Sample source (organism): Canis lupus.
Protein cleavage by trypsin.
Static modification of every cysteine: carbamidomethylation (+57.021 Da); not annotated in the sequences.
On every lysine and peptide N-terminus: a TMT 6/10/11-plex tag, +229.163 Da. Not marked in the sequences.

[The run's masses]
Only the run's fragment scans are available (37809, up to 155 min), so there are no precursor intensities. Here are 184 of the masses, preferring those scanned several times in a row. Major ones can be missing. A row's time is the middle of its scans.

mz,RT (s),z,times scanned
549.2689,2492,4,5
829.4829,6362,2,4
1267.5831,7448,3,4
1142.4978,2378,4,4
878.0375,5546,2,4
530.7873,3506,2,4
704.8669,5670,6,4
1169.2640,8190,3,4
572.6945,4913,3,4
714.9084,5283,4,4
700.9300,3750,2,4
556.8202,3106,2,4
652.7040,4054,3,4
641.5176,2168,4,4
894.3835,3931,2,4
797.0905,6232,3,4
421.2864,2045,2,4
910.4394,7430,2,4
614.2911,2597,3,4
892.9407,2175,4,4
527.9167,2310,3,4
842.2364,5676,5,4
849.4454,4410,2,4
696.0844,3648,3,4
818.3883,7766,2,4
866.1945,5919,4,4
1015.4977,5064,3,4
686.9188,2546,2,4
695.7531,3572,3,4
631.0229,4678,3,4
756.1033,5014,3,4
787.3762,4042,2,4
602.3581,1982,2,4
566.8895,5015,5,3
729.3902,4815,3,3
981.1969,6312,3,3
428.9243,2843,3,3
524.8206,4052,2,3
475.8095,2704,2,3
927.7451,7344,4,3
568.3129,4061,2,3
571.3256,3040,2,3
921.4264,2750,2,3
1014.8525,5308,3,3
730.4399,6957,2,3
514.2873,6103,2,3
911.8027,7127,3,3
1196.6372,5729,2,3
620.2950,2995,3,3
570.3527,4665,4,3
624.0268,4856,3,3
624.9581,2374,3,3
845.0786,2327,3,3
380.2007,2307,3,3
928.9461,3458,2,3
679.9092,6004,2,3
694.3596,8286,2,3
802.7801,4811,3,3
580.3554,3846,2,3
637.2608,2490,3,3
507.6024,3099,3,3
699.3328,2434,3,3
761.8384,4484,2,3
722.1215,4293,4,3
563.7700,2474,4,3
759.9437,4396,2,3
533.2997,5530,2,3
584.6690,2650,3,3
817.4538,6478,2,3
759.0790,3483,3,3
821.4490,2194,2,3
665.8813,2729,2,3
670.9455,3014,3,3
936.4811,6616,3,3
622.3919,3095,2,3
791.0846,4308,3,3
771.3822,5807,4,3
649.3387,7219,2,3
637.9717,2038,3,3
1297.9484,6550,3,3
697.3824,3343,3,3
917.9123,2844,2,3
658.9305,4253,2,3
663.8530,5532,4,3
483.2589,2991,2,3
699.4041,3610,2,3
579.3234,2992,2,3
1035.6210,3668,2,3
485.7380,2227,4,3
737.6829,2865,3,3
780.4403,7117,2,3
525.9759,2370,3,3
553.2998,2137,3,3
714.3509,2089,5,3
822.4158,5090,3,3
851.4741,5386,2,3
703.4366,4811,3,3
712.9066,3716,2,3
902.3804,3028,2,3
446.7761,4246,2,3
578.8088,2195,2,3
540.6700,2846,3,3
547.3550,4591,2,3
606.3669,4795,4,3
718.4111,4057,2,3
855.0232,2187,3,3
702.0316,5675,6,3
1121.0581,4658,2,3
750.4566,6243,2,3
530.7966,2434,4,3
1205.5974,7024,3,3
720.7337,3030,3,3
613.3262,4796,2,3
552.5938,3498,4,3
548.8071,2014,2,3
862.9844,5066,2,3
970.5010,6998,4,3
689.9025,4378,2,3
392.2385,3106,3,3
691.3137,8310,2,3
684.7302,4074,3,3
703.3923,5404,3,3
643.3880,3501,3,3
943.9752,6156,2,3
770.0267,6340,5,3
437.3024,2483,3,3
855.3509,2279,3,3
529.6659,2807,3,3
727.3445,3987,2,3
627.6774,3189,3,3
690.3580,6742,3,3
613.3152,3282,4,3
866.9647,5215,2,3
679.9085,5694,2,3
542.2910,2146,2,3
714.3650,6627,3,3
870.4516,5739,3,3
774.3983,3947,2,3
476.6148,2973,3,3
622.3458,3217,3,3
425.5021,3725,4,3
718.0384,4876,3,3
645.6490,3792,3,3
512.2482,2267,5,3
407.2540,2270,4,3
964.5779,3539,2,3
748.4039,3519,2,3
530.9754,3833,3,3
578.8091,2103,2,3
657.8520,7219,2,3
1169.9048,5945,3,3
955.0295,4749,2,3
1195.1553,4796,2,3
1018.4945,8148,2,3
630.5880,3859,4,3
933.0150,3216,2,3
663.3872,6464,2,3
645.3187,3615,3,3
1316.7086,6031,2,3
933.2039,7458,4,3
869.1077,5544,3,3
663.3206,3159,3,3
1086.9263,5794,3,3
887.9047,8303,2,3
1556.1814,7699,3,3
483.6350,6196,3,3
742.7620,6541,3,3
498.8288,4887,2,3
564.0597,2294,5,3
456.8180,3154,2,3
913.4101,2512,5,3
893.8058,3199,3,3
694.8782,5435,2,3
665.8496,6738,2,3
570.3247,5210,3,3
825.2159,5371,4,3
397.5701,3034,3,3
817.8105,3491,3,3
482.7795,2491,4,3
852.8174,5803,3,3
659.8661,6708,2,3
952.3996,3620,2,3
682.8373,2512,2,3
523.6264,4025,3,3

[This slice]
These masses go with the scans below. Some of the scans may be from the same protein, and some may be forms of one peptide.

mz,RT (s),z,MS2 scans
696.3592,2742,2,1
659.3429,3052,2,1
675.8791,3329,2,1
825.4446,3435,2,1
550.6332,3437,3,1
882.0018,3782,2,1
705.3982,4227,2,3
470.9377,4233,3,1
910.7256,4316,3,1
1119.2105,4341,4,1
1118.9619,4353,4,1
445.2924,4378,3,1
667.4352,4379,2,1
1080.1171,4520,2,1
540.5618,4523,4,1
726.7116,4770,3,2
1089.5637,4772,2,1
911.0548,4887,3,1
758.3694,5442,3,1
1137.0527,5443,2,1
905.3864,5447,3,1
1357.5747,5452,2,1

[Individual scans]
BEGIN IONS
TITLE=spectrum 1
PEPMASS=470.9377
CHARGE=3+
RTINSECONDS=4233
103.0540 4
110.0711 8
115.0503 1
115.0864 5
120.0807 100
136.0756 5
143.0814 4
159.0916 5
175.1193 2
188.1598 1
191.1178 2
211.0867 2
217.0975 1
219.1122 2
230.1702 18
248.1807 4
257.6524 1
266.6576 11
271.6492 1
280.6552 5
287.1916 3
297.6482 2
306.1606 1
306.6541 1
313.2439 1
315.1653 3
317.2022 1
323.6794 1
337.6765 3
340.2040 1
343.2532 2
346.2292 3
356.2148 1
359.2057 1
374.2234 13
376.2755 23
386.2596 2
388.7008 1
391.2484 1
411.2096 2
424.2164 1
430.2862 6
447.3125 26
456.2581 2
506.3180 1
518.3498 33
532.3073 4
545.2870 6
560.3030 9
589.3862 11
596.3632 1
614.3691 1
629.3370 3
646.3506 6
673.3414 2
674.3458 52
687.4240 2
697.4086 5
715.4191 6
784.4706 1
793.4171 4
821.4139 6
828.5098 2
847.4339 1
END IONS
Leading candidate: GSWNFAAAK isolated at M+1
Match confidence: secure
From: Apoptosis inhibitor of macrophage (CD5L, W8VYQ1)
Peaks accounted for: 120.0807 = Imm-F, 674.3458 = b4, 518.3498 = y3, 447.3125 = y2, 376.2755 = y1, 230.1702 = tag ion, 374.2234 = b2, 589.3862 = y4, 560.3030 = b3, 646.3506 = a4, 430.2862 = y2-NH3, 821.4139 = b5, 115.0864 = int AA-CO, 159.0916 = Imm-W, 532.3073 = a3, 793.4171 = a5, 143.0814 = int AA, 346.2292 = a2, 287.1916 = b1, 219.1122 = int FA, 191.1178 = int FA-CO, 356.2148 = b2-H2O

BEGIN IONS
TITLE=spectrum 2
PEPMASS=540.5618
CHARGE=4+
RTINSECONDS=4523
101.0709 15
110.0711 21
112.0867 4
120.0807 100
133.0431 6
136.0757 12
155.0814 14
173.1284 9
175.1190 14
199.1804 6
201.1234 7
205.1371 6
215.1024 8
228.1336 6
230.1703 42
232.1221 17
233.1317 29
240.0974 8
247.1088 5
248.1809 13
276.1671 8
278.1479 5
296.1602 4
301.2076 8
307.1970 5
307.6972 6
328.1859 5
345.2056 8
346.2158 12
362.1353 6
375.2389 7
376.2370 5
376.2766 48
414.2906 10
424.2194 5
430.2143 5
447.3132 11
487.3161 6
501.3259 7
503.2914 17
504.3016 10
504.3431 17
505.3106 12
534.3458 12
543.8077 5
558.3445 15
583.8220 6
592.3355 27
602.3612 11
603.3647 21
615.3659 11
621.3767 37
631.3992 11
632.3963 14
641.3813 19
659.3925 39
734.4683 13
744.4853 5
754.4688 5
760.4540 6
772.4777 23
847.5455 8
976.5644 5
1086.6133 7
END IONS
Leading candidate: ALSGTLFGPPTQQQQK
Match confidence: secure
From: Apoptosis inhibitor of macrophage (CD5L, W8VYQ1)
Peaks accounted for: 120.0807 = Imm-F, 376.2766 = y1, 230.1703 = tag ion, 659.3925 = b5, 592.3355 = y8(2+), 772.4777 = b6, 641.3813 = b5-H2O, 101.0709 = Imm-Q, 558.3445 = b4, 632.3963 = y3, 155.0814 = int GP, 615.3659 = y3-NH3, 631.3992 = a5, 414.2906 = b2, 173.1284 = int LS-CO, 301.2076 = b1, 501.3259 = b3, 1086.6133 = y7, 201.1234 = int LS, 760.4540 = y4, 583.8220 = y8-NH3(2+), 754.4688 = b6-H2O, 976.5644 = b8, 424.2194 = int PPTQ, 744.4853 = a6, 278.1479 = int PPT-H2O, 543.8077 = y7(2+), 296.1602 = int PPT

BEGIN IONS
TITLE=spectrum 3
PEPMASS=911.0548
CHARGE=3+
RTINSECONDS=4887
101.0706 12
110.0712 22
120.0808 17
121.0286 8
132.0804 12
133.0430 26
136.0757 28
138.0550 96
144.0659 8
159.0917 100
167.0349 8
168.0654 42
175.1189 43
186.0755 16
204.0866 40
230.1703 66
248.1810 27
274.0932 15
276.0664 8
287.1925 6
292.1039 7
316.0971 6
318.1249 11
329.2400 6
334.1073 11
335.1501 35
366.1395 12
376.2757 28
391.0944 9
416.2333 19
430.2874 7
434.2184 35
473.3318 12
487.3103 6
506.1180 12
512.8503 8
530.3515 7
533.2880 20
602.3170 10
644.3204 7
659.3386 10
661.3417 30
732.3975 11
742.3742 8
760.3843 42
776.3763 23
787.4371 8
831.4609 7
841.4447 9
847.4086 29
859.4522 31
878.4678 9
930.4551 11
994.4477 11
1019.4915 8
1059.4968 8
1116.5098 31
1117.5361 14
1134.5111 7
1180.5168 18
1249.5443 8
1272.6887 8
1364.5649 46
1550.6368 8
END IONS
Leading candidate: GEWGTVCDDDWGEM[Oxidation]ADQVVCR isolated at M+1
Match confidence: secure
From: Apoptosis inhibitor of macrophage (CD5L, W8VYQ1)
Peaks accounted for: 159.0917 = Imm-W, 230.1703 = tag ion, 1364.5649 = b10, 175.1189 = y1, 760.3843 = b5, 434.2184 = y3, 335.1501 = y2, 859.4522 = b6, 1116.5098 = b8-H2O, 661.3417 = y5, 847.4086 = y7, 133.0430 = Imm-C(cam), 776.3763 = y6, 533.2880 = y4, 416.2333 = b2, 1180.5168 = y10, 506.1180 = int CDDD, 101.0706 = Imm-Q, 334.1073 = int GEM[Oxidation], 994.4477 = y8, 318.1249 = y2-NH3, 659.3386 = b4, 602.3170 = b3, 841.4447 = b6-H2O, 391.0944 = int CDD, 742.3742 = b5-H2O, 1019.4915 = b7, 1550.6368 = b11, 1249.5443 = b9, 1059.4968 = y9-CH4SO, 276.0664 = int CD, 831.4609 = a6, 644.3204 = y5-NH3, 1134.5111 = b8, 316.0971 = int GEM[Oxidation]-H2O, 287.1925 = b1

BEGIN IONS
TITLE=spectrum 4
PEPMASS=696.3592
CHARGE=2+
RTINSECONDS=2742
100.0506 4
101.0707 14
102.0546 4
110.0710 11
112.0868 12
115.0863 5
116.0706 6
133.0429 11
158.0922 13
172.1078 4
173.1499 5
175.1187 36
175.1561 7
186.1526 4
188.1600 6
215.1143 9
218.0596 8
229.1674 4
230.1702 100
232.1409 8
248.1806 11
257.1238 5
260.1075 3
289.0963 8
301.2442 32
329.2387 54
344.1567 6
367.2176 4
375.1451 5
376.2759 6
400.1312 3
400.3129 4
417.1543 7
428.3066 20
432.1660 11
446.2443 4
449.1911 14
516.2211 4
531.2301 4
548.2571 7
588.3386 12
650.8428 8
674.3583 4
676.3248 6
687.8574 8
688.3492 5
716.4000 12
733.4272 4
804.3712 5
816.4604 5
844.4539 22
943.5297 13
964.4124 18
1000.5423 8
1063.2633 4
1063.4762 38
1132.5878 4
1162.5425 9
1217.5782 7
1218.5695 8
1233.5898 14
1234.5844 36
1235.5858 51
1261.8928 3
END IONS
Leading candidate: VVCQQVGCGR
Match confidence: secure
From: Apoptosis inhibitor of macrophage (CD5L, W8VYQ1)
Peaks accounted for: 230.1702 = tag ion, 329.2387 = b1, 1063.4762 = y9, 175.1187 = y1, 301.2442 = a1, 844.4539 = b5, 428.3066 = b2, 964.4124 = y8, 449.1911 = y4, 101.0707 = Imm-Q, 158.0922 = y1-NH3, 943.5297 = b6, 588.3386 = b3, 112.0868 = Imm-R-NH3, 716.4000 = b4, 133.0429 = Imm-C(cam), 432.1660 = y4-NH3, 215.1143 = y2-NH3, 1000.5423 = b7, 289.0963 = int CQ, 218.0596 = int GC, 232.1409 = y2, 1217.5782 = b9, 417.1543 = int CQQ, 548.2571 = y5, 676.3248 = y6, 375.1451 = y3-NH3, 804.3712 = y7, 257.1238 = int QQ, 816.4604 = a5, 531.2301 = y5-NH3, 400.3129 = a2, 516.2211 = int VCQQ, 260.1075 = int VC

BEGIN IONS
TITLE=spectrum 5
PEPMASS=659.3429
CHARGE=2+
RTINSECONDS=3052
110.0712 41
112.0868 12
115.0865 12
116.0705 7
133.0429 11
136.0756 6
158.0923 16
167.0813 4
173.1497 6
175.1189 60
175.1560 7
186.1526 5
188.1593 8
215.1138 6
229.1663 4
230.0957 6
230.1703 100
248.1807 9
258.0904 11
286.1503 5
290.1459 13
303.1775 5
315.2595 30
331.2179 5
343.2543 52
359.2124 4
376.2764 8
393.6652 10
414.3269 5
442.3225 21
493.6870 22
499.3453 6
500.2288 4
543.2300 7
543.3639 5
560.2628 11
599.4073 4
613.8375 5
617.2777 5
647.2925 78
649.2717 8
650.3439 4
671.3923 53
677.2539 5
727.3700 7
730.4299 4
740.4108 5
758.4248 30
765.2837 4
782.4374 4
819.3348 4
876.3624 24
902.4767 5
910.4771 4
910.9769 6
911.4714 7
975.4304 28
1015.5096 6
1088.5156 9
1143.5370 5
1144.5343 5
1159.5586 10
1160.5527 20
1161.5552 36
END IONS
Leading candidate: LVGGDSPCAGR
Match confidence: secure
From: Apoptosis inhibitor of macrophage (CD5L, W8VYQ1)
Peaks accounted for: 230.1703 = tag ion, 647.2925 = y6, 175.1189 = y1, 671.3923 = b5, 343.2543 = b1, 315.2595 = a1, 758.4248 = b6, 975.4304 = y10, 876.3624 = y9, 442.3225 = b2, 158.0923 = y1-NH3, 112.0868 = Imm-R-NH3, 258.0904 = int PC, 560.2628 = y5, 133.0429 = Imm-C(cam), 543.2300 = y5-NH3, 230.0957 = int PC-CO, 1015.5096 = b8, 215.1138 = y2-NH3, 499.3453 = b3, 286.1503 = y3-NH3, 740.4108 = b6-H2O, 414.3269 = a2, 303.1775 = y3, 650.3439 = p-H2O(2+), 819.3348 = y8, 730.4299 = a6

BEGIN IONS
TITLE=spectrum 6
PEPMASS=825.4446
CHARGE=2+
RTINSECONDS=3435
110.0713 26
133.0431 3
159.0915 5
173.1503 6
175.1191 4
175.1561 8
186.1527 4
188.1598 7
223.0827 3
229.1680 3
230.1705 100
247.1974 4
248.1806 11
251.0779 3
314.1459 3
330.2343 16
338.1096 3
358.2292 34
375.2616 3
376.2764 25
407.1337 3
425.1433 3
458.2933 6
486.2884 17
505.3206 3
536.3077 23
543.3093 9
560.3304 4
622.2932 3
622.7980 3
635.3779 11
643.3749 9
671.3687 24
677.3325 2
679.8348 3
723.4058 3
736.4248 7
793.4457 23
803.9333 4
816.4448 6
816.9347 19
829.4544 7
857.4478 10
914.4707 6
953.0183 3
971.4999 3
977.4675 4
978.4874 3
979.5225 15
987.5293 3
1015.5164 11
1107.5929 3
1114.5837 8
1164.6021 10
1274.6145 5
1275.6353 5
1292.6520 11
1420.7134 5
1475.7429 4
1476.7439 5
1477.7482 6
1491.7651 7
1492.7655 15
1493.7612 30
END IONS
Leading candidate: QQGQWGTVCK
Match confidence: secure
From: Apoptosis inhibitor of macrophage (CD5L, W8VYQ1)
Peaks accounted for: 230.1705 = tag ion, 358.2292 = b1, 376.2764 = y1, 671.3687 = b4, 793.4457 = y5, 536.3077 = y2, 816.9347 = p-NH3(2+), 486.2884 = b2, 330.2343 = a1, 979.5225 = y6, 635.3779 = y3, 1015.5164 = b7, 1292.6520 = y9, 1164.6021 = y8, 857.4478 = b5, 643.3749 = a4, 543.3093 = b3, 1114.5837 = b8, 736.4248 = y4, 829.4544 = a5, 914.4707 = b6, 458.2933 = a2, 816.4448 = p-H2O(2+), 1274.6145 = b9, 159.0915 = Imm-W, 1275.6353 = y9-NH3, 987.5293 = a7, 1107.5929 = y7, 133.0431 = Imm-C(cam), 314.1459 = int QGQ

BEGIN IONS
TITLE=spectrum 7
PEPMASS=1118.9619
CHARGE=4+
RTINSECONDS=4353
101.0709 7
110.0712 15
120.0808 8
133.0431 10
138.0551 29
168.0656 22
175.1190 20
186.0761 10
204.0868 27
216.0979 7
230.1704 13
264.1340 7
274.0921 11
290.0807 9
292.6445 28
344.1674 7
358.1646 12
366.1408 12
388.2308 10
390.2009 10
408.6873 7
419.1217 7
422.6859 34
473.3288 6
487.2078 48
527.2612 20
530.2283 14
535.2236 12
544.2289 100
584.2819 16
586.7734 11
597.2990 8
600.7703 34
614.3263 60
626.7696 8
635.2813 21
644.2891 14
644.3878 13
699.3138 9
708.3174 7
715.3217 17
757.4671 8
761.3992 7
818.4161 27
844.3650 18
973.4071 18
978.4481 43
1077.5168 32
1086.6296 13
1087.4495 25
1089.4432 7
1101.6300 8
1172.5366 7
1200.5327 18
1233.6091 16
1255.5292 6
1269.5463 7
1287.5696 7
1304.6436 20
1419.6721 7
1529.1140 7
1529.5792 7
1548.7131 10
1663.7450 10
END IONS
Leading candidate: CHGMEENLSQCEEEDAFDCTHDEDAGVVCGFPENVR isolated at M+1
Match confidence: secure
From: Apoptosis inhibitor of macrophage (CD5L, W8VYQ1)
Peaks accounted for: 544.2289 = b7(2+), 614.3263 = y5, 487.2078 = b6(2+), 978.4481 = y8, 422.6859 = b5(2+), 600.7703 = b8(2+), 1077.5168 = y9, 292.6445 = b3(2+), 818.4161 = y7, 1087.4495 = b7, 635.2813 = b9-H2O(2+), 1304.6436 = y12, 175.1190 = y1, 527.2612 = b2, 844.3650 = b5, 1200.5327 = b8, 973.4071 = b6, 715.3217 = b4, 1233.6091 = y11, 584.2819 = b3, 110.0712 = Imm-H, 644.2891 = b9(2+), 230.1704 = tag ion, 358.1646 = b4(2+), 535.2236 = b7-H2O(2+), 1548.7131 = y14, 1663.7450 = y15, 390.2009 = b1, 388.2308 = y3, 133.0431 = Imm-C(cam), 290.0807 = int CE, 699.3138 = b10-H2O(2+), 597.2990 = y5-NH3, 120.0808 = Imm-F, 101.0709 = Imm-Q, 1419.6721 = y13, 1172.5366 = a8, 708.3174 = b10(2+), 1529.1140 = y26(2+), 264.1340 = b2(2+), 1287.5696 = b9, 216.0979 = int SQ, 761.3992 = y6, 1269.5463 = b9-H2O, 419.1217 = int CEE, 1255.5292 = y22(2+)

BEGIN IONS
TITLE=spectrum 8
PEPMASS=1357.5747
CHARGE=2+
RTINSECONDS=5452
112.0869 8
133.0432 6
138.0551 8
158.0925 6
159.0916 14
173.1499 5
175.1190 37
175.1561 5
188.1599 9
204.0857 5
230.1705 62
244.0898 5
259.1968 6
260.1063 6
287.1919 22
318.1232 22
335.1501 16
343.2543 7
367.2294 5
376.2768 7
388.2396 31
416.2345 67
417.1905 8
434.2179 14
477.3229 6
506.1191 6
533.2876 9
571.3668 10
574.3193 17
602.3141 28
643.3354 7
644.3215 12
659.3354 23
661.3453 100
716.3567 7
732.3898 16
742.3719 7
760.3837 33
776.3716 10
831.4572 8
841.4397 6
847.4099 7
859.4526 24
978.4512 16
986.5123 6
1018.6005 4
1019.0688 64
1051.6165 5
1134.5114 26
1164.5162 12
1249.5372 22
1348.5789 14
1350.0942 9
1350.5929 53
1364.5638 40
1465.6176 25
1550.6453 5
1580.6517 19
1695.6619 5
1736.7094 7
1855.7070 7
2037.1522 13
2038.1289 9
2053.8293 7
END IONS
Leading candidate: GEWGTVCDDDWGEMADQVVCR
Match confidence: secure
From: Apoptosis inhibitor of macrophage (CD5L, W8VYQ1)
Peaks accounted for: 661.3453 = y5, 416.2345 = b2, 230.1705 = tag ion, 1350.5929 = y11, 1364.5638 = b10, 175.1190 = y1, 760.3837 = b5, 388.2396 = a2, 602.3141 = b3, 1134.5114 = b8, 1465.6176 = y12, 859.4526 = b6, 659.3354 = b4, 318.1232 = y2-NH3, 1249.5372 = b9, 287.1919 = b1, 1580.6517 = y13, 574.3193 = a3, 978.4512 = y8, 335.1501 = y2, 732.3898 = a5, 159.0916 = Imm-W, 1348.5789 = p-H2O(2+), 434.2179 = y3, 1164.5162 = y10, 644.3215 = y5-NH3, 776.3716 = y6, 533.2876 = y4, 417.1905 = y3-NH3, 112.0869 = Imm-R-NH3, 831.4572 = a6, 847.4099 = y7, 1855.7070 = y15, 2053.8293 = b16, 1736.7094 = b13, 742.3719 = b5-H2O, 133.0432 = Imm-C(cam), 158.0925 = y1-NH3, 506.1191 = int CDDD, 259.1968 = a1, 841.4397 = b6-H2O, 260.1063 = int VC, 1550.6453 = b11, 1695.6619 = y14

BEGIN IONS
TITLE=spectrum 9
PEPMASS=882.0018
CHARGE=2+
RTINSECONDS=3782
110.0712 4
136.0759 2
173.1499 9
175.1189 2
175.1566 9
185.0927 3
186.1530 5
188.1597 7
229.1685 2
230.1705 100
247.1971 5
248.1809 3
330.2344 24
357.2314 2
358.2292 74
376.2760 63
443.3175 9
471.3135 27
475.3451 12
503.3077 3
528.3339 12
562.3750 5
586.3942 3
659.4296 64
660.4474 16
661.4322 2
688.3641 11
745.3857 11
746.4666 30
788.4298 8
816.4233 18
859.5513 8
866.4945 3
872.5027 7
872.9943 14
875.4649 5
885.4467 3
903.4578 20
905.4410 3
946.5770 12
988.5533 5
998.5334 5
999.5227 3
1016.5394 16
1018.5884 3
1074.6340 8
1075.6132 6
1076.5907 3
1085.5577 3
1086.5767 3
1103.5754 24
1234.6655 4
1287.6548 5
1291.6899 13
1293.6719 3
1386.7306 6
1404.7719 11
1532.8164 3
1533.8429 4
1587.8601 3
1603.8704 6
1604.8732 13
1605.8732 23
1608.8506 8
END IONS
Leading candidate: QLGCGASLSPSVK isolated at M+1
Match confidence: secure
From: Apoptosis inhibitor of macrophage (CD5L, W8VYQ1)
Peaks accounted for: 230.1705 = tag ion, 358.2292 = b1, 659.4296 = y4, 376.2760 = y1, 746.4666 = y5, 471.3135 = b2, 330.2344 = a1, 1103.5754 = b9, 903.4578 = b7, 816.4233 = b6, 1016.5394 = b8, 872.9943 = p-NH3(2+), 1291.6899 = y11, 946.5770 = y7, 528.3339 = b3, 475.3451 = y2, 1404.7719 = y12, 745.3857 = b5, 688.3641 = b4, 443.3175 = a2, 1074.6340 = y9, 859.5513 = y6, 788.4298 = a6, 872.5027 = p-H2O(2+), 1386.7306 = b12, 562.3750 = y3, 1287.6548 = b11, 875.4649 = a7, 998.5334 = b8-H2O, 1234.6655 = y10, 885.4467 = b7-H2O, 1085.5577 = b9-H2O, 185.0927 = int SP, 999.5227 = b8-NH3

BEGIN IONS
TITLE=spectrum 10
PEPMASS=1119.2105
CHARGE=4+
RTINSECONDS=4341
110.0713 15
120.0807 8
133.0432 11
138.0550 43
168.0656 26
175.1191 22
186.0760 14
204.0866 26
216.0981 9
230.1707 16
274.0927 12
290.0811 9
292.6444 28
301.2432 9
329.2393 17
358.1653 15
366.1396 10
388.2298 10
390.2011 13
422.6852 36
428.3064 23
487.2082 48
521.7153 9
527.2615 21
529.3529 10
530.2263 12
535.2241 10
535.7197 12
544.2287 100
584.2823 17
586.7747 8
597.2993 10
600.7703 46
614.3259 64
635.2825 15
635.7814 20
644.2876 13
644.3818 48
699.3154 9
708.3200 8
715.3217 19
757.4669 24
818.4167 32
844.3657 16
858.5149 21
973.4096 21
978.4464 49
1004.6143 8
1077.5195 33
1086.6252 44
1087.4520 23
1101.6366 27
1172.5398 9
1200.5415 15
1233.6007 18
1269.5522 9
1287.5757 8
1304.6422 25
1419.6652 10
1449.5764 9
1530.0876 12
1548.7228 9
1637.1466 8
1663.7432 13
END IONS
Leading candidate: CHGMEENLSQCEEEDAFDCTHDEDAGVVCGFPENVR isolated at M+2
Match confidence: secure
From: Apoptosis inhibitor of macrophage (CD5L, W8VYQ1)
Peaks accounted for: 544.2287 = b7(2+), 614.3259 = y5, 978.4464 = y8, 487.2082 = b6(2+), 600.7703 = b8(2+), 422.6852 = b5(2+), 1077.5195 = y9, 818.4167 = y7, 292.6444 = b3(2+), 1304.6422 = y12, 1087.4520 = b7, 175.1191 = y1, 973.4096 = b6, 527.2615 = b2, 635.7814 = b9-H2O(2+) iso1, 715.3217 = b4, 1233.6007 = y11, 584.2823 = b3, 230.1707 = tag ion, 844.3657 = b5, 1200.5415 = b8, 358.1653 = b4(2+), 635.2825 = b9-H2O(2+), 110.0713 = Imm-H, 1663.7432 = y15, 390.2011 = b1, 644.2876 = b9(2+), 535.7197 = b7-NH3(2+), 133.0432 = Imm-C(cam), 388.2298 = y3, 597.2993 = y5-NH3, 535.2241 = b7-H2O(2+), 1419.6652 = y13, 1548.7228 = y14, 290.0811 = int CE, 699.3154 = b10-H2O(2+), 1172.5398 = a8, 1269.5522 = b9-H2O, 216.0981 = int SQ, 120.0807 = Imm-F, 1287.5757 = b9, 708.3200 = b10(2+)

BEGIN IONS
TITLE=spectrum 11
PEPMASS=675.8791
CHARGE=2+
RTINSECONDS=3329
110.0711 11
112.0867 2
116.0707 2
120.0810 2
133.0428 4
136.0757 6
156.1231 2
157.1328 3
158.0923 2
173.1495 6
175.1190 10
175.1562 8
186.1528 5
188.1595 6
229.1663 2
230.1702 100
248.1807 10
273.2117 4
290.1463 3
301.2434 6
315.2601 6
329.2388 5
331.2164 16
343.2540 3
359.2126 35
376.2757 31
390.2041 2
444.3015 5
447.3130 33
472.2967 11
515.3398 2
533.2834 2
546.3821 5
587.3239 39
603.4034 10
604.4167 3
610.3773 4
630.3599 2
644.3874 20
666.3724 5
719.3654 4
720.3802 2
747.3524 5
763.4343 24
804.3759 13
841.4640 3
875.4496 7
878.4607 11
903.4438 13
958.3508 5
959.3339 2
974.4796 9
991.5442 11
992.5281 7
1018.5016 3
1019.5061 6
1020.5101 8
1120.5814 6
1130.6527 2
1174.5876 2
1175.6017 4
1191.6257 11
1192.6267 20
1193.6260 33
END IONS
Leading candidate: ELDCGVAK isolated at M+1
Match confidence: secure
From: Apoptosis inhibitor of macrophage (CD5L, W8VYQ1)
Peaks accounted for: 230.1702 = tag ion, 587.3239 = b3, 359.2126 = b1, 447.3130 = y2, 376.2757 = y1, 763.4343 = y5, 331.2164 = a1, 903.4438 = b6, 804.3759 = b5, 878.4607 = y6, 991.5442 = y7, 472.2967 = b2, 603.4034 = y4, 974.4796 = b7, 875.4496 = a6, 747.3524 = b4, 444.3015 = a2, 666.3724 = p-H2O(2+), 546.3821 = y3, 133.0428 = Imm-C(cam)

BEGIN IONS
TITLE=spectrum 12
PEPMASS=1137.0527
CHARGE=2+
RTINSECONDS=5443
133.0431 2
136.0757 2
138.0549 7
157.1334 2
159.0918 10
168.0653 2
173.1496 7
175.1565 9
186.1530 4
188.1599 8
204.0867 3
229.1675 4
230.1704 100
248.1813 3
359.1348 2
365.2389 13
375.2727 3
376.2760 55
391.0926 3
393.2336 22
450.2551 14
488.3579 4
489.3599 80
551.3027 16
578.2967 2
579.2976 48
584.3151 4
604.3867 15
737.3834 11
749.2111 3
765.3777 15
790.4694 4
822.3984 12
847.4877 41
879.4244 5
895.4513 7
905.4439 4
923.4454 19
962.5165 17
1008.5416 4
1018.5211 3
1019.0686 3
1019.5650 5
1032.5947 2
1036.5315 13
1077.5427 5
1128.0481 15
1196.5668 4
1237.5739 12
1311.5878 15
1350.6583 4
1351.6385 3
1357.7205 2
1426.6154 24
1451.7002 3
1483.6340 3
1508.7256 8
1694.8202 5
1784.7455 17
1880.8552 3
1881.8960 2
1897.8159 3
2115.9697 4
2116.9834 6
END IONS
Leading candidate: YGEWGTICDDGWDIK
Match confidence: secure
From: Apoptosis inhibitor of macrophage (CD5L, W8VYQ1)
Peaks accounted for: 230.1704 = tag ion, 489.3599 = y2, 376.2760 = y1, 579.2976 = b3, 847.4877 = y5, 1426.6154 = b10, 393.2336 = b1, 923.4454 = b6, 962.5165 = y6, 1784.7455 = b13, 551.3027 = a3, 604.3867 = y3, 765.3777 = b4, 1128.0481 = p-H2O(2+), 1311.5878 = b9, 450.2551 = b2, 1036.5315 = b7, 365.2389 = a1, 822.3984 = b5, 1237.5739 = y8, 737.3834 = a4, 159.0918 = Imm-W, 1508.7256 = y11, 895.4513 = a6, 1077.5427 = y7, 790.4694 = y4, 1350.6583 = y9, 1008.5416 = a7, 1196.5668 = b8, 905.4439 = b6-H2O, 1483.6340 = b11, 1880.8552 = y14, 1018.5211 = b7-H2O, 1897.8159 = b14, 1451.7002 = y10, 391.0926 = int CDD, 136.0757 = Imm-Y, 133.0431 = Imm-C(cam), 359.1348 = int DGW

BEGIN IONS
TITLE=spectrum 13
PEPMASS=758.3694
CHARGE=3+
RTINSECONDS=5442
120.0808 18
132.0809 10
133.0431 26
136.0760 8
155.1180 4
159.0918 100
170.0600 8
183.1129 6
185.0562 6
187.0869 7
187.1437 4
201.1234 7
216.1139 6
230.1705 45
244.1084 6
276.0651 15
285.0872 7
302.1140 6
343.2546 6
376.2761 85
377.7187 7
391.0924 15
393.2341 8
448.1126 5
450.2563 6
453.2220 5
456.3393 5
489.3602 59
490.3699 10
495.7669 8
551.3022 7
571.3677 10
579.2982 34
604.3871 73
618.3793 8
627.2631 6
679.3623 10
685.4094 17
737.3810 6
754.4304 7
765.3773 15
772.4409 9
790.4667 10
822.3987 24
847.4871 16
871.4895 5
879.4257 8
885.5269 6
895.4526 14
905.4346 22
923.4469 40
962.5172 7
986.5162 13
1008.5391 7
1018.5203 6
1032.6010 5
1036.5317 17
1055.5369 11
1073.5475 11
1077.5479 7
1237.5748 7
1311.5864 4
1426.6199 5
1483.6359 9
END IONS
Same neutral mass as scan 12, at another charge and at about the same time. The peaks in common include that scan's y1, y2, y3, y4, y5, y6, y7 and y8.
Leading candidate: YGEWGTICDDGWDIK
Match confidence: secure
From: Apoptosis inhibitor of macrophage (CD5L, W8VYQ1)
Peaks accounted for: 159.0918 = Imm-W, 376.2761 = y1, 604.3871 = y3, 489.3602 = y2, 230.1705 = tag ion, 923.4469 = b6, 579.2982 = b3, 133.0431 = Imm-C(cam), 822.3987 = b5, 905.4346 = b6-H2O, 1036.5317 = b7, 847.4871 = y5, 276.0651 = int CD, 391.0924 = int CDD, 765.3773 = b4, 895.4526 = a6, 790.4667 = y4, 1483.6359 = b11, 393.2341 = b1, 136.0760 = Imm-Y, 1237.5748 = y8, 1077.5479 = y7, 551.3022 = a3, 962.5172 = y6, 1008.5391 = a7, 1018.5203 = b7-H2O, 737.3810 = a4, 302.1140 = int WD, 216.1139 = int WG-CO, 244.1084 = int WG, 450.2563 = b2, 448.1126 = int CDDG, 1426.6199 = b10, 1311.5864 = b9

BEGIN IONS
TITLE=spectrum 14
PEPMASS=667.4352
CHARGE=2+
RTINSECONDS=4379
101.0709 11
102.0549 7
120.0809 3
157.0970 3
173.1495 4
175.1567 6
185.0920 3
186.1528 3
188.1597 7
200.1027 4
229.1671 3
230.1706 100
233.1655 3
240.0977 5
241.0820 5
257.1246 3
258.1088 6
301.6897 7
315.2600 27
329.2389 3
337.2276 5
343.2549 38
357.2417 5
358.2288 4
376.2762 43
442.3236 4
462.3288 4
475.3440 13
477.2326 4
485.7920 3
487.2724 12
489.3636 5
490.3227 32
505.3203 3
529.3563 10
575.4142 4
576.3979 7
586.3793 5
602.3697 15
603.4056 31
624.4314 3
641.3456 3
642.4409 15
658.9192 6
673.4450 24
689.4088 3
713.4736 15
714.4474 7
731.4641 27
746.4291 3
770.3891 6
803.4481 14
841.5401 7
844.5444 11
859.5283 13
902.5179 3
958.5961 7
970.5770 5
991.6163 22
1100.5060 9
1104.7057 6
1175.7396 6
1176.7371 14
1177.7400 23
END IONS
Leading candidate: IFIQQVK
Match confidence: secure
From: Apoptosis inhibitor of macrophage (CD5L, W8VYQ1)
Peaks accounted for: 230.1706 = tag ion, 376.2762 = y1, 343.2549 = b1, 490.3227 = b2, 603.4056 = b3, 315.2600 = a1, 731.4641 = b4, 991.6163 = y6, 475.3440 = y2, 859.5283 = b5, 844.5444 = y5, 101.0709 = Imm-Q, 958.5961 = b6, 714.4474 = b4-NH3, 658.9192 = p-NH3(2+), 586.3793 = y3-NH3, 462.3288 = a2, 575.4142 = a3, 257.1246 = int QQ, 120.0809 = Imm-F
Probable second peptide in the scan: VLSLAQEQVGGSPEK, 3+, precursor 667.39. Ions: 442.3236 = b2, 505.3203 = y2, 529.3563 = b3, 602.3697 = y3, 642.4409 = b4, 713.4736 = b5, 746.4291 = y5, 803.4481 = y6, 841.5401 = b6, 902.5179 = y7, 970.5770 = b7

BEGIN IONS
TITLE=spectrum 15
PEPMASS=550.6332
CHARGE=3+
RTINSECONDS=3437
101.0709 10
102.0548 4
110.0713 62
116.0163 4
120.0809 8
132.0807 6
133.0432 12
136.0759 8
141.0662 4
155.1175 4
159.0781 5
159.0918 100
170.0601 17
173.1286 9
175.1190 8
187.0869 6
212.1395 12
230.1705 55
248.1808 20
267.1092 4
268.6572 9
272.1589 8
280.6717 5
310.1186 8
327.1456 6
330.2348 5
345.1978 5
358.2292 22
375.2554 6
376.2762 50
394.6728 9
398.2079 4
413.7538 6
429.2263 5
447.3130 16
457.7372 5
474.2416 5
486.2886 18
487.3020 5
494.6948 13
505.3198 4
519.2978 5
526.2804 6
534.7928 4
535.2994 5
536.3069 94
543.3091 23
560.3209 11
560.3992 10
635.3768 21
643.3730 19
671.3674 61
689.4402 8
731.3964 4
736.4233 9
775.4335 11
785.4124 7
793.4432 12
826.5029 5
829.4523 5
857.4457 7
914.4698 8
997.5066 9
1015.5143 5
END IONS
Same neutral mass as scan 6, in a different charge state and at about the same time. Shared peaks include that scan's b5, b6, b7, y1, y2, y3, y4 and y5.
Leading candidate: QQGQWGTVCK
Match confidence: secure
From: Apoptosis inhibitor of macrophage (CD5L, W8VYQ1)
Peaks accounted for: 159.0918 = Imm-W, 536.3069 = y2, 671.3674 = b4, 230.1705 = tag ion, 376.2762 = y1, 543.3091 = b3, 358.2292 = b1, 635.3768 = y3, 643.3730 = a4, 486.2886 = b2, 133.0432 = Imm-C(cam), 793.4432 = y5, 775.4335 = y5-H2O, 101.0709 = Imm-Q, 736.4233 = y4, 997.5066 = b7-H2O, 268.6572 = y2(2+), 914.4698 = b6, 857.4457 = b5, 526.2804 = b3-NH3, 829.4523 = a5, 1015.5143 = b7, 159.0781 = int GT, 330.2348 = a1, 141.0662 = int GT-H2O

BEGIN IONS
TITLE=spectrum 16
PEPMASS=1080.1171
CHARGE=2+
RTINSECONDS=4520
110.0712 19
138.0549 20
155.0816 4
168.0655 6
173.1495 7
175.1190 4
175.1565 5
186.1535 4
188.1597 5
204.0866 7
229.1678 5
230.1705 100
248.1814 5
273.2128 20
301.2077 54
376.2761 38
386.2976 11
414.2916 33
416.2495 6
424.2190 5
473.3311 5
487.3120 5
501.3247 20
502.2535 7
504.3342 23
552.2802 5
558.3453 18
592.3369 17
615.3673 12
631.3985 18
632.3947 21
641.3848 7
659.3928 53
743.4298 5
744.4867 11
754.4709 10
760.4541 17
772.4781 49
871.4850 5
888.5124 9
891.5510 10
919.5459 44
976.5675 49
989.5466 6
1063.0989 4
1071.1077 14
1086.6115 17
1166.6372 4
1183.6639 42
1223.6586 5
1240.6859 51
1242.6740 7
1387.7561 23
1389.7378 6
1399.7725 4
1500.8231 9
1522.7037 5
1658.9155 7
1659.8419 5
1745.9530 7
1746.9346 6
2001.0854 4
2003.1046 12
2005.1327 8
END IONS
Same neutral mass as scan 2, in a different charge state and at about the same time. Recurring here: that scan's b5, b6, b8, y1, y3, y4, y7 and y8(2+).
Leading candidate: ALSGTLFGPPTQQQQK
Match confidence: secure
From: Apoptosis inhibitor of macrophage (CD5L, W8VYQ1)
Peaks accounted for: 230.1705 = tag ion, 301.2077 = b1, 659.3928 = b5, 1240.6859 = y9, 976.5675 = b8, 772.4781 = b6, 919.5459 = b7, 1183.6639 = y8, 376.2761 = y1, 414.2916 = b2, 504.3342 = y2, 1387.7561 = y10, 632.3947 = y3, 273.2128 = a1, 501.3247 = b3, 558.3453 = b4, 631.3985 = a5, 1086.6115 = y7, 760.4541 = y4, 592.3369 = y8(2+), 1071.1077 = p-H2O(2+), 615.3673 = y3-NH3, 386.2976 = a2, 744.4867 = a6, 891.5510 = a7, 754.4709 = b6-H2O, 888.5124 = y5, 641.3848 = b5-H2O, 1745.9530 = y14, 1658.9155 = y13, 743.4298 = y4-NH3, 473.3311 = a3, 1223.6586 = y9-NH3, 487.3120 = y2-NH3, 552.2802 = int PPTQQ, 424.2190 = int PPTQ, 871.4850 = y5-NH3, 1399.7725 = b12, 155.0816 = int GP, 1166.6372 = y8-NH3

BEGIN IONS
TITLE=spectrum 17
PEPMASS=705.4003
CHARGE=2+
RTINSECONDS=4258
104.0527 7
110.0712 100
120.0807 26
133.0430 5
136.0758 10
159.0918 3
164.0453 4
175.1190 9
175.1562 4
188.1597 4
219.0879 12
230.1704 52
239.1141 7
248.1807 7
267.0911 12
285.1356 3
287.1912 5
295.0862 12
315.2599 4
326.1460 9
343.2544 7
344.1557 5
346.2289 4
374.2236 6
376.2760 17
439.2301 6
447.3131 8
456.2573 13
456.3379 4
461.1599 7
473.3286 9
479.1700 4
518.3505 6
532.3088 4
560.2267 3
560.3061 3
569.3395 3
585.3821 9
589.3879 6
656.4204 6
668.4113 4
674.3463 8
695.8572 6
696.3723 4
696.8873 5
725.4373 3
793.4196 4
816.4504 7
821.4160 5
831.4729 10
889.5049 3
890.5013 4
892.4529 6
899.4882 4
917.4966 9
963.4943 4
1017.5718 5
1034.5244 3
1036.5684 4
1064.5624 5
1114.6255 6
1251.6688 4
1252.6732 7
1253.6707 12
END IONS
Leading candidate: GSWNFAAAK
Match confidence: secure
From: Apoptosis inhibitor of macrophage (CD5L, W8VYQ1)
Peaks accounted for: 230.1704 = tag ion, 120.0807 = Imm-F, 376.2760 = y1, 674.3463 = b4, 447.3131 = y2, 374.2236 = b2, 589.3879 = y4, 518.3505 = y3, 892.4529 = b6, 821.4160 = b5, 287.1912 = b1, 696.8873 = p-NH3(2+), 963.4943 = b7, 793.4196 = a5, 346.2289 = a2, 532.3088 = a3, 1034.5244 = b8, 159.0918 = Imm-W, 560.3061 = b3
Probable second peptide in the scan: LLEACTFHTS, 2+, precursor 704.36. Ions: 344.1557 = y3, 456.3379 = b2, 585.3821 = b3, 656.4204 = b4, 816.4504 = b5, 917.4966 = b6, 1064.5624 = b7

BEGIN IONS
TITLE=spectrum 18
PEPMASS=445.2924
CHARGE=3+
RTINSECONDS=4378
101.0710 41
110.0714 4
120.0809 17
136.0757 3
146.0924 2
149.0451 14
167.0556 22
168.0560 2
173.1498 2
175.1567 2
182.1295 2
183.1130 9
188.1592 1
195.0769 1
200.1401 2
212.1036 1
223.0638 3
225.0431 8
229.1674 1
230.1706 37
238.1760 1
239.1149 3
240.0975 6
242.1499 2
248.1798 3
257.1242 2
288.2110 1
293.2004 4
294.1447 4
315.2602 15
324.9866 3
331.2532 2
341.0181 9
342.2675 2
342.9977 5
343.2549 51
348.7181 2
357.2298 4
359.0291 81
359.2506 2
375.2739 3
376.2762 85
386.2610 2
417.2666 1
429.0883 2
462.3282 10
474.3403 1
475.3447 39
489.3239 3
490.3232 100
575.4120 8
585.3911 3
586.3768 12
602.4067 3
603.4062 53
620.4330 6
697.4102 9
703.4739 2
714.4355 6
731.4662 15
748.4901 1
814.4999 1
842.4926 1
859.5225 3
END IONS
Same neutral mass as scan 14, at another charge and at about the same time. Recurring here: scan 14's b1, b2, b3, b4, b5, y1 and y2.
Leading candidate: IFIQQVK
Match confidence: secure
From: Apoptosis inhibitor of macrophage (CD5L, W8VYQ1)
Peaks accounted for: 490.3232 = b2, 376.2762 = y1, 603.4062 = b3, 343.2549 = b1, 101.0710 = Imm-Q, 475.3447 = y2, 230.1706 = tag ion, 120.0809 = Imm-F, 315.2602 = a1, 731.4662 = b4, 586.3768 = y3-NH3, 462.3282 = a2, 575.4120 = a3, 714.4355 = b4-NH3, 585.3911 = b3-H2O, 859.5225 = b5, 703.4739 = a4, 257.1242 = int QQ, 359.2506 = y1-NH3, 242.1499 = int IQ, 238.1760 = y2(2+), 842.4926 = b5-NH3

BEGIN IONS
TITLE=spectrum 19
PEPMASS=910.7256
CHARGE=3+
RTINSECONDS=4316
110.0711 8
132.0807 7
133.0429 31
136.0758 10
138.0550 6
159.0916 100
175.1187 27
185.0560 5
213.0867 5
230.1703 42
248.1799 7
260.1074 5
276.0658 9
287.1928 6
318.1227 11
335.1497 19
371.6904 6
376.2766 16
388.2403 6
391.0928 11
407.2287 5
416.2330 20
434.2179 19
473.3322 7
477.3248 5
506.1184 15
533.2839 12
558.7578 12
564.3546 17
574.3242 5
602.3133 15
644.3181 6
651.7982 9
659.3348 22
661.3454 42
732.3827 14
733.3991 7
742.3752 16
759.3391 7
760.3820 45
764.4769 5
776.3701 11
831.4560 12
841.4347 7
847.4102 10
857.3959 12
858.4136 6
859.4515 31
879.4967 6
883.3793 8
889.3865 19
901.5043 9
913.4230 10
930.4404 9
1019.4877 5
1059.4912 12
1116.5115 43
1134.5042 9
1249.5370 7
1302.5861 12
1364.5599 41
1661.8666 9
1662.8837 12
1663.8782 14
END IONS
Relative to scan 8, this peptide measures about 16.02 Da heavier. Shared peaks include scan 8's b10, y1, y2, y3, y4, y5, y6 and y7.
Leading candidate: GEWGTVCDDDWGEM[Oxidation]ADQVVCR
Match confidence: probable
From: Apoptosis inhibitor of macrophage (CD5L, W8VYQ1)
Peaks accounted for: 159.0916 = Imm-W, 760.3820 = b5, 1116.5115 = y10-CH4SO, 230.1703 = tag ion, 661.3454 = y5, 1364.5599 = b10, 859.4515 = b6, 133.0429 = Imm-C(cam), 175.1187 = y1, 659.3348 = b4, 416.2330 = b2, 889.3865 = p-CH4SO(3+), 335.1497 = y2, 434.2179 = y3, 742.3752 = b5-H2O, 602.3133 = b3, 506.1184 = int CDDD, 732.3827 = a5, 1059.4912 = y9-CH4SO, 1302.5861 = y11-CH4SO, 831.4560 = a6, 533.2839 = y4, 318.1227 = y2-NH3, 776.3701 = y6, 391.0928 = int CDD, 847.4102 = y7, 930.4404 = y8-CH4SO, 276.0658 = int CD, 1134.5042 = b8, 759.3391 = y6-NH3, 841.4347 = b6-H2O, 1249.5370 = b9, 644.3181 = y5-NH3, 287.1928 = b1, 388.2403 = a2, 1019.4877 = b7, 260.1074 = int VC, 574.3242 = a3

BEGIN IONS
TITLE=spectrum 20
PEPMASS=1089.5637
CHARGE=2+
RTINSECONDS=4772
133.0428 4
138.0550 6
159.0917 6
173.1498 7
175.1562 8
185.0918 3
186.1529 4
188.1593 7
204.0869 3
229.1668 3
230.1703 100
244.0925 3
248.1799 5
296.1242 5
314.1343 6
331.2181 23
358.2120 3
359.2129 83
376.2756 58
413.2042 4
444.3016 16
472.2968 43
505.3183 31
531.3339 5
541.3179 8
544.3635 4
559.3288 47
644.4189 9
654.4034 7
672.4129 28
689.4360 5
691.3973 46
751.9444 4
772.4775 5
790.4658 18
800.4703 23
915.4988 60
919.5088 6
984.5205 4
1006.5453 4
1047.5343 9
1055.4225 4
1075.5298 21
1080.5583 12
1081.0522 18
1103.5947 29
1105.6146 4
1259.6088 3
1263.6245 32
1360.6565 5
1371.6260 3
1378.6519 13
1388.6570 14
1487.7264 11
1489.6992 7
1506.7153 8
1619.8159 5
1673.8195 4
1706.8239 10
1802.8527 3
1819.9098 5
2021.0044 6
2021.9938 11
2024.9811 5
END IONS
Leading candidate: EISLQDCPSEVWEK
Match confidence: secure
From: Apoptosis inhibitor of macrophage (CD5L, W8VYQ1)
Peaks accounted for: 230.1703 = tag ion, 359.2129 = b1, 915.4988 = b6, 376.2756 = y1, 559.3288 = b3, 691.3973 = y3, 472.2968 = b2, 1263.6245 = y8, 505.3183 = y2, 1103.5947 = y7, 672.4129 = b4, 331.2181 = a1, 800.4703 = b5, 1075.5298 = b7, 1081.0522 = p-NH3(2+), 790.4658 = y4, 444.3016 = a2, 1388.6570 = b10, 1378.6519 = y9, 1080.5583 = p-H2O(2+), 1487.7264 = b11, 1706.8239 = y12, 1047.5343 = a7, 644.4189 = a4, 541.3179 = b3-H2O, 1506.7153 = y10, 654.4034 = b4-H2O, 159.0917 = Imm-W, 919.5088 = y5, 314.1343 = int PSE, 531.3339 = a3, 772.4775 = a5, 1819.9098 = y13, 296.1242 = int PSE-H2O, 1360.6565 = a10, 413.2042 = int PSEV, 1006.5453 = y6, 133.0428 = Imm-C(cam), 1673.8195 = b12, 1802.8527 = b13, 1259.6088 = b9, 185.0918 = int PS, 244.0925 = int QD, 1371.6260 = b10-NH3

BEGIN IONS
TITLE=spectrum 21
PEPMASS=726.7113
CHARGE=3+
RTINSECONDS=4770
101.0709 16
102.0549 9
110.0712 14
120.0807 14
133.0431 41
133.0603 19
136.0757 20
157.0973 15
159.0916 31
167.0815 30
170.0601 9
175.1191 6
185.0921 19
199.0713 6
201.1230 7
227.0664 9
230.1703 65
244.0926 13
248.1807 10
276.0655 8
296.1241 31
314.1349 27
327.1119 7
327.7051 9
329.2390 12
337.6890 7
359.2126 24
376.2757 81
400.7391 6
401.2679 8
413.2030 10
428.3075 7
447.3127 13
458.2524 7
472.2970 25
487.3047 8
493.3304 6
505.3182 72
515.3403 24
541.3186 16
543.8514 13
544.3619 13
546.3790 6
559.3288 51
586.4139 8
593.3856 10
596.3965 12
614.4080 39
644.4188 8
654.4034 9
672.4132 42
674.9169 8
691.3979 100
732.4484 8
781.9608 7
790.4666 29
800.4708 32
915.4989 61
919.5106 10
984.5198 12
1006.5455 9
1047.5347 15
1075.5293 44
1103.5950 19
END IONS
Same neutral mass as scan 20, at another charge and at about the same time. Shared peaks include scan 20's b7, y1, y2, y3, y4, y5, y6 and y7.
Leading candidate: EISLQDCPSEVWEK
Match confidence: secure
From: Apoptosis inhibitor of macrophage (CD5L, W8VYQ1)
Peaks accounted for: 691.3979 = y3, 376.2757 = y1, 505.3182 = y2, 230.1703 = tag ion, 915.4989 = b6, 559.3288 = b3, 1075.5293 = b7, 672.4132 = b4, 133.0431 = Imm-C(cam), 800.4708 = b5, 159.0916 = Imm-W, 296.1241 = int PSE-H2O, 167.0815 = int PS-H2O, 790.4666 = y4, 314.1349 = int PSE, 472.2970 = b2, 359.2126 = b1, 185.0921 = int PS, 1103.5950 = y7, 101.0709 = Imm-Q, 541.3186 = b3-H2O, 157.0973 = int PS-CO, 1047.5347 = a7, 244.0926 = int QD, 919.5106 = y5, 413.2030 = int PSEV, 654.4034 = b4-H2O, 102.0549 = Imm-E, 1006.5455 = y6, 644.4188 = a4, 276.0655 = int DC, 487.3047 = y2-H2O, 337.6890 = y3-NH3(2+), 201.1230 = int IS

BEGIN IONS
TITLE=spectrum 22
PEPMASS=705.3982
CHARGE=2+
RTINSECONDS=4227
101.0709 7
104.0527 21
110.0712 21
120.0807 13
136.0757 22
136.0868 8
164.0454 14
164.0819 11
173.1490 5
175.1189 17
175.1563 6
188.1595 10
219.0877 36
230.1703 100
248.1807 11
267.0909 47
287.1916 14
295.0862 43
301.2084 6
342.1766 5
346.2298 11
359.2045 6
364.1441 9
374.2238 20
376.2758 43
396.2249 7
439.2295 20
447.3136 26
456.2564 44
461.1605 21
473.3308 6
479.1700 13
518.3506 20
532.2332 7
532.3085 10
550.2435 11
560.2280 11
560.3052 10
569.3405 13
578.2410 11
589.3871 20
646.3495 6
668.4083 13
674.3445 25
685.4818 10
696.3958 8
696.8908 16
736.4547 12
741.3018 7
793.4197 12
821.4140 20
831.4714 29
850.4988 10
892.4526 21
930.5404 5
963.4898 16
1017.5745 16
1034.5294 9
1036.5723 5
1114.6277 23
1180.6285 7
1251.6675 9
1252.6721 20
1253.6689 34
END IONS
The same precursor as scan 17. Recurring here: that scan's b5, b6, b7, b8, y1, y2, y3 and y4.
Leading candidate: GSWNFAAAK
Match confidence: secure
From: Apoptosis inhibitor of macrophage (CD5L, W8VYQ1)
Peaks accounted for: 230.1703 = tag ion, 376.2758 = y1, 447.3136 = y2, 674.3445 = b4, 892.4526 = b6, 518.3506 = y3, 374.2238 = b2, 589.3871 = y4, 821.4140 = b5, 696.8908 = p-NH3(2+), 963.4898 = b7, 287.1916 = b1, 120.0807 = Imm-F, 736.4547 = y5, 793.4197 = a5, 346.2298 = a2, 560.3052 = b3, 850.4988 = y6, 532.3085 = a3, 1034.5294 = b8, 696.3958 = p-H2O(2+), 646.3495 = a4, 1036.5723 = y7

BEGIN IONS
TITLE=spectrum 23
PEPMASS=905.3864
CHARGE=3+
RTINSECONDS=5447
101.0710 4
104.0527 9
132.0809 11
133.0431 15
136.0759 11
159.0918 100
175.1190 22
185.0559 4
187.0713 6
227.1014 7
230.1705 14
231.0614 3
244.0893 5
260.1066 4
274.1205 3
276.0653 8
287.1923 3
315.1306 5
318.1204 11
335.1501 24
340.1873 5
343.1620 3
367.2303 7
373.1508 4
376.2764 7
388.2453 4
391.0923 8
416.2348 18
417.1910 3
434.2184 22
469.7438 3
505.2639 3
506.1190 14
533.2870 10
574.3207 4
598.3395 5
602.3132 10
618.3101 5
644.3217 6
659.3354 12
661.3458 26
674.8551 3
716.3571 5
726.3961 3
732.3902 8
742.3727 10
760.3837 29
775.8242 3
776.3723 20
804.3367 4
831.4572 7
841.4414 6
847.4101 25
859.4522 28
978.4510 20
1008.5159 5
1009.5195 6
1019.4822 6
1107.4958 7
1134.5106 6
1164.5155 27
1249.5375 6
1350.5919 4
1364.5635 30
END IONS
The same neutral mass as scan 8, at another charge and at about the same time. The peaks in common include scan 8's y3, y4, y5, y6, y7, y8, y10 and y11.
Leading candidate: GEWGTVCDDDWGEMADQVVCR
Match confidence: secure
From: Apoptosis inhibitor of macrophage (CD5L, W8VYQ1)
Peaks accounted for: 159.0918 = Imm-W, 1364.5635 = b10, 760.3837 = b5, 859.4522 = b6, 1164.5155 = y10, 661.3458 = y5, 847.4101 = y7, 335.1501 = y2, 175.1190 = y1, 434.2184 = y3, 776.3723 = y6, 978.4510 = y8, 416.2348 = b2, 133.0431 = Imm-C(cam), 506.1190 = int CDDD, 230.1705 = tag ion, 659.3354 = b4, 318.1204 = y2-NH3, 602.3132 = b3, 533.2870 = y4, 742.3727 = b5-H2O, 104.0527 = Imm-M, 276.0653 = int CD, 732.3902 = a5, 391.0923 = int CDD, 831.4572 = a6, 1107.4958 = y9, 187.0713 = int GE, 1019.4822 = b7, 1249.5375 = b9, 644.3217 = y5-NH3, 841.4414 = b6-H2O, 1134.5106 = b8, 315.1306 = int ADQ, 260.1066 = int VC, 1350.5919 = y11, 574.3207 = a3, 101.0710 = Imm-Q, 373.1508 = int EWG, 231.0614 = int DD, 343.1620 = int DQV, 287.1923 = b1, 417.1910 = y3-NH3

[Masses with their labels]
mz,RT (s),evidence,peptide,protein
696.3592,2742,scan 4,VVCQQVGCGR,CD5L
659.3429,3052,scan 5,LVGGDSPCAGR,CD5L
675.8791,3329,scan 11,ELDCGVAK isolated at M+1,CD5L
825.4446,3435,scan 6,QQGQWGTVCK,CD5L
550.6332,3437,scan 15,QQGQWGTVCK,CD5L
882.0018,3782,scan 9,QLGCGASLSPSVK isolated at M+1,CD5L
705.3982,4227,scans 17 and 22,GSWNFAAAK,CD5L
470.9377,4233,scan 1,GSWNFAAAK isolated at M+1,CD5L
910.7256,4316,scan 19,GEWGTVCDDDWGEM[Oxidation]ADQVVCR,CD5L
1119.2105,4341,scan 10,CHGMEENLSQCEEEDAFDCTHDEDAGVVCGFPENVR isolated at M+2,CD5L
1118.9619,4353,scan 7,CHGMEENLSQCEEEDAFDCTHDEDAGVVCGFPENVR isolated at M+1,CD5L
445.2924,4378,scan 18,IFIQQVK,CD5L
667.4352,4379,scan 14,IFIQQVK,CD5L
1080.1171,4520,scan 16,ALSGTLFGPPTQQQQK,CD5L
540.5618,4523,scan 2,ALSGTLFGPPTQQQQK,CD5L
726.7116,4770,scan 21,EISLQDCPSEVWEK,CD5L
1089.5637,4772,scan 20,EISLQDCPSEVWEK,CD5L
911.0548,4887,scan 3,GEWGTVCDDDWGEM[Oxidation]ADQVVCR isolated at M+1,CD5L
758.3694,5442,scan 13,YGEWGTICDDGWDIK,CD5L
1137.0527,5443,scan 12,YGEWGTICDDGWDIK,CD5L
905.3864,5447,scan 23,GEWGTVCDDDWGEMADQVVCR,CD5L
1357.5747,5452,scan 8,GEWGTVCDDDWGEMADQVVCR,CD5L

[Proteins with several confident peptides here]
- Scans 1, 2, 3, 4, 5, 6, 7, 8, 9, 10, 11, 12, 13, 14, 15, 16, 17, 18, 19, 20, 21, 22 and 23: 12 peptides of Apoptosis inhibitor of macrophage (CD5L, W8VYQ1). These scans cover residues 42-56, 64-71, 73-131, 147-175, 204-217, 238-248 and 255-288 of its 340 residues.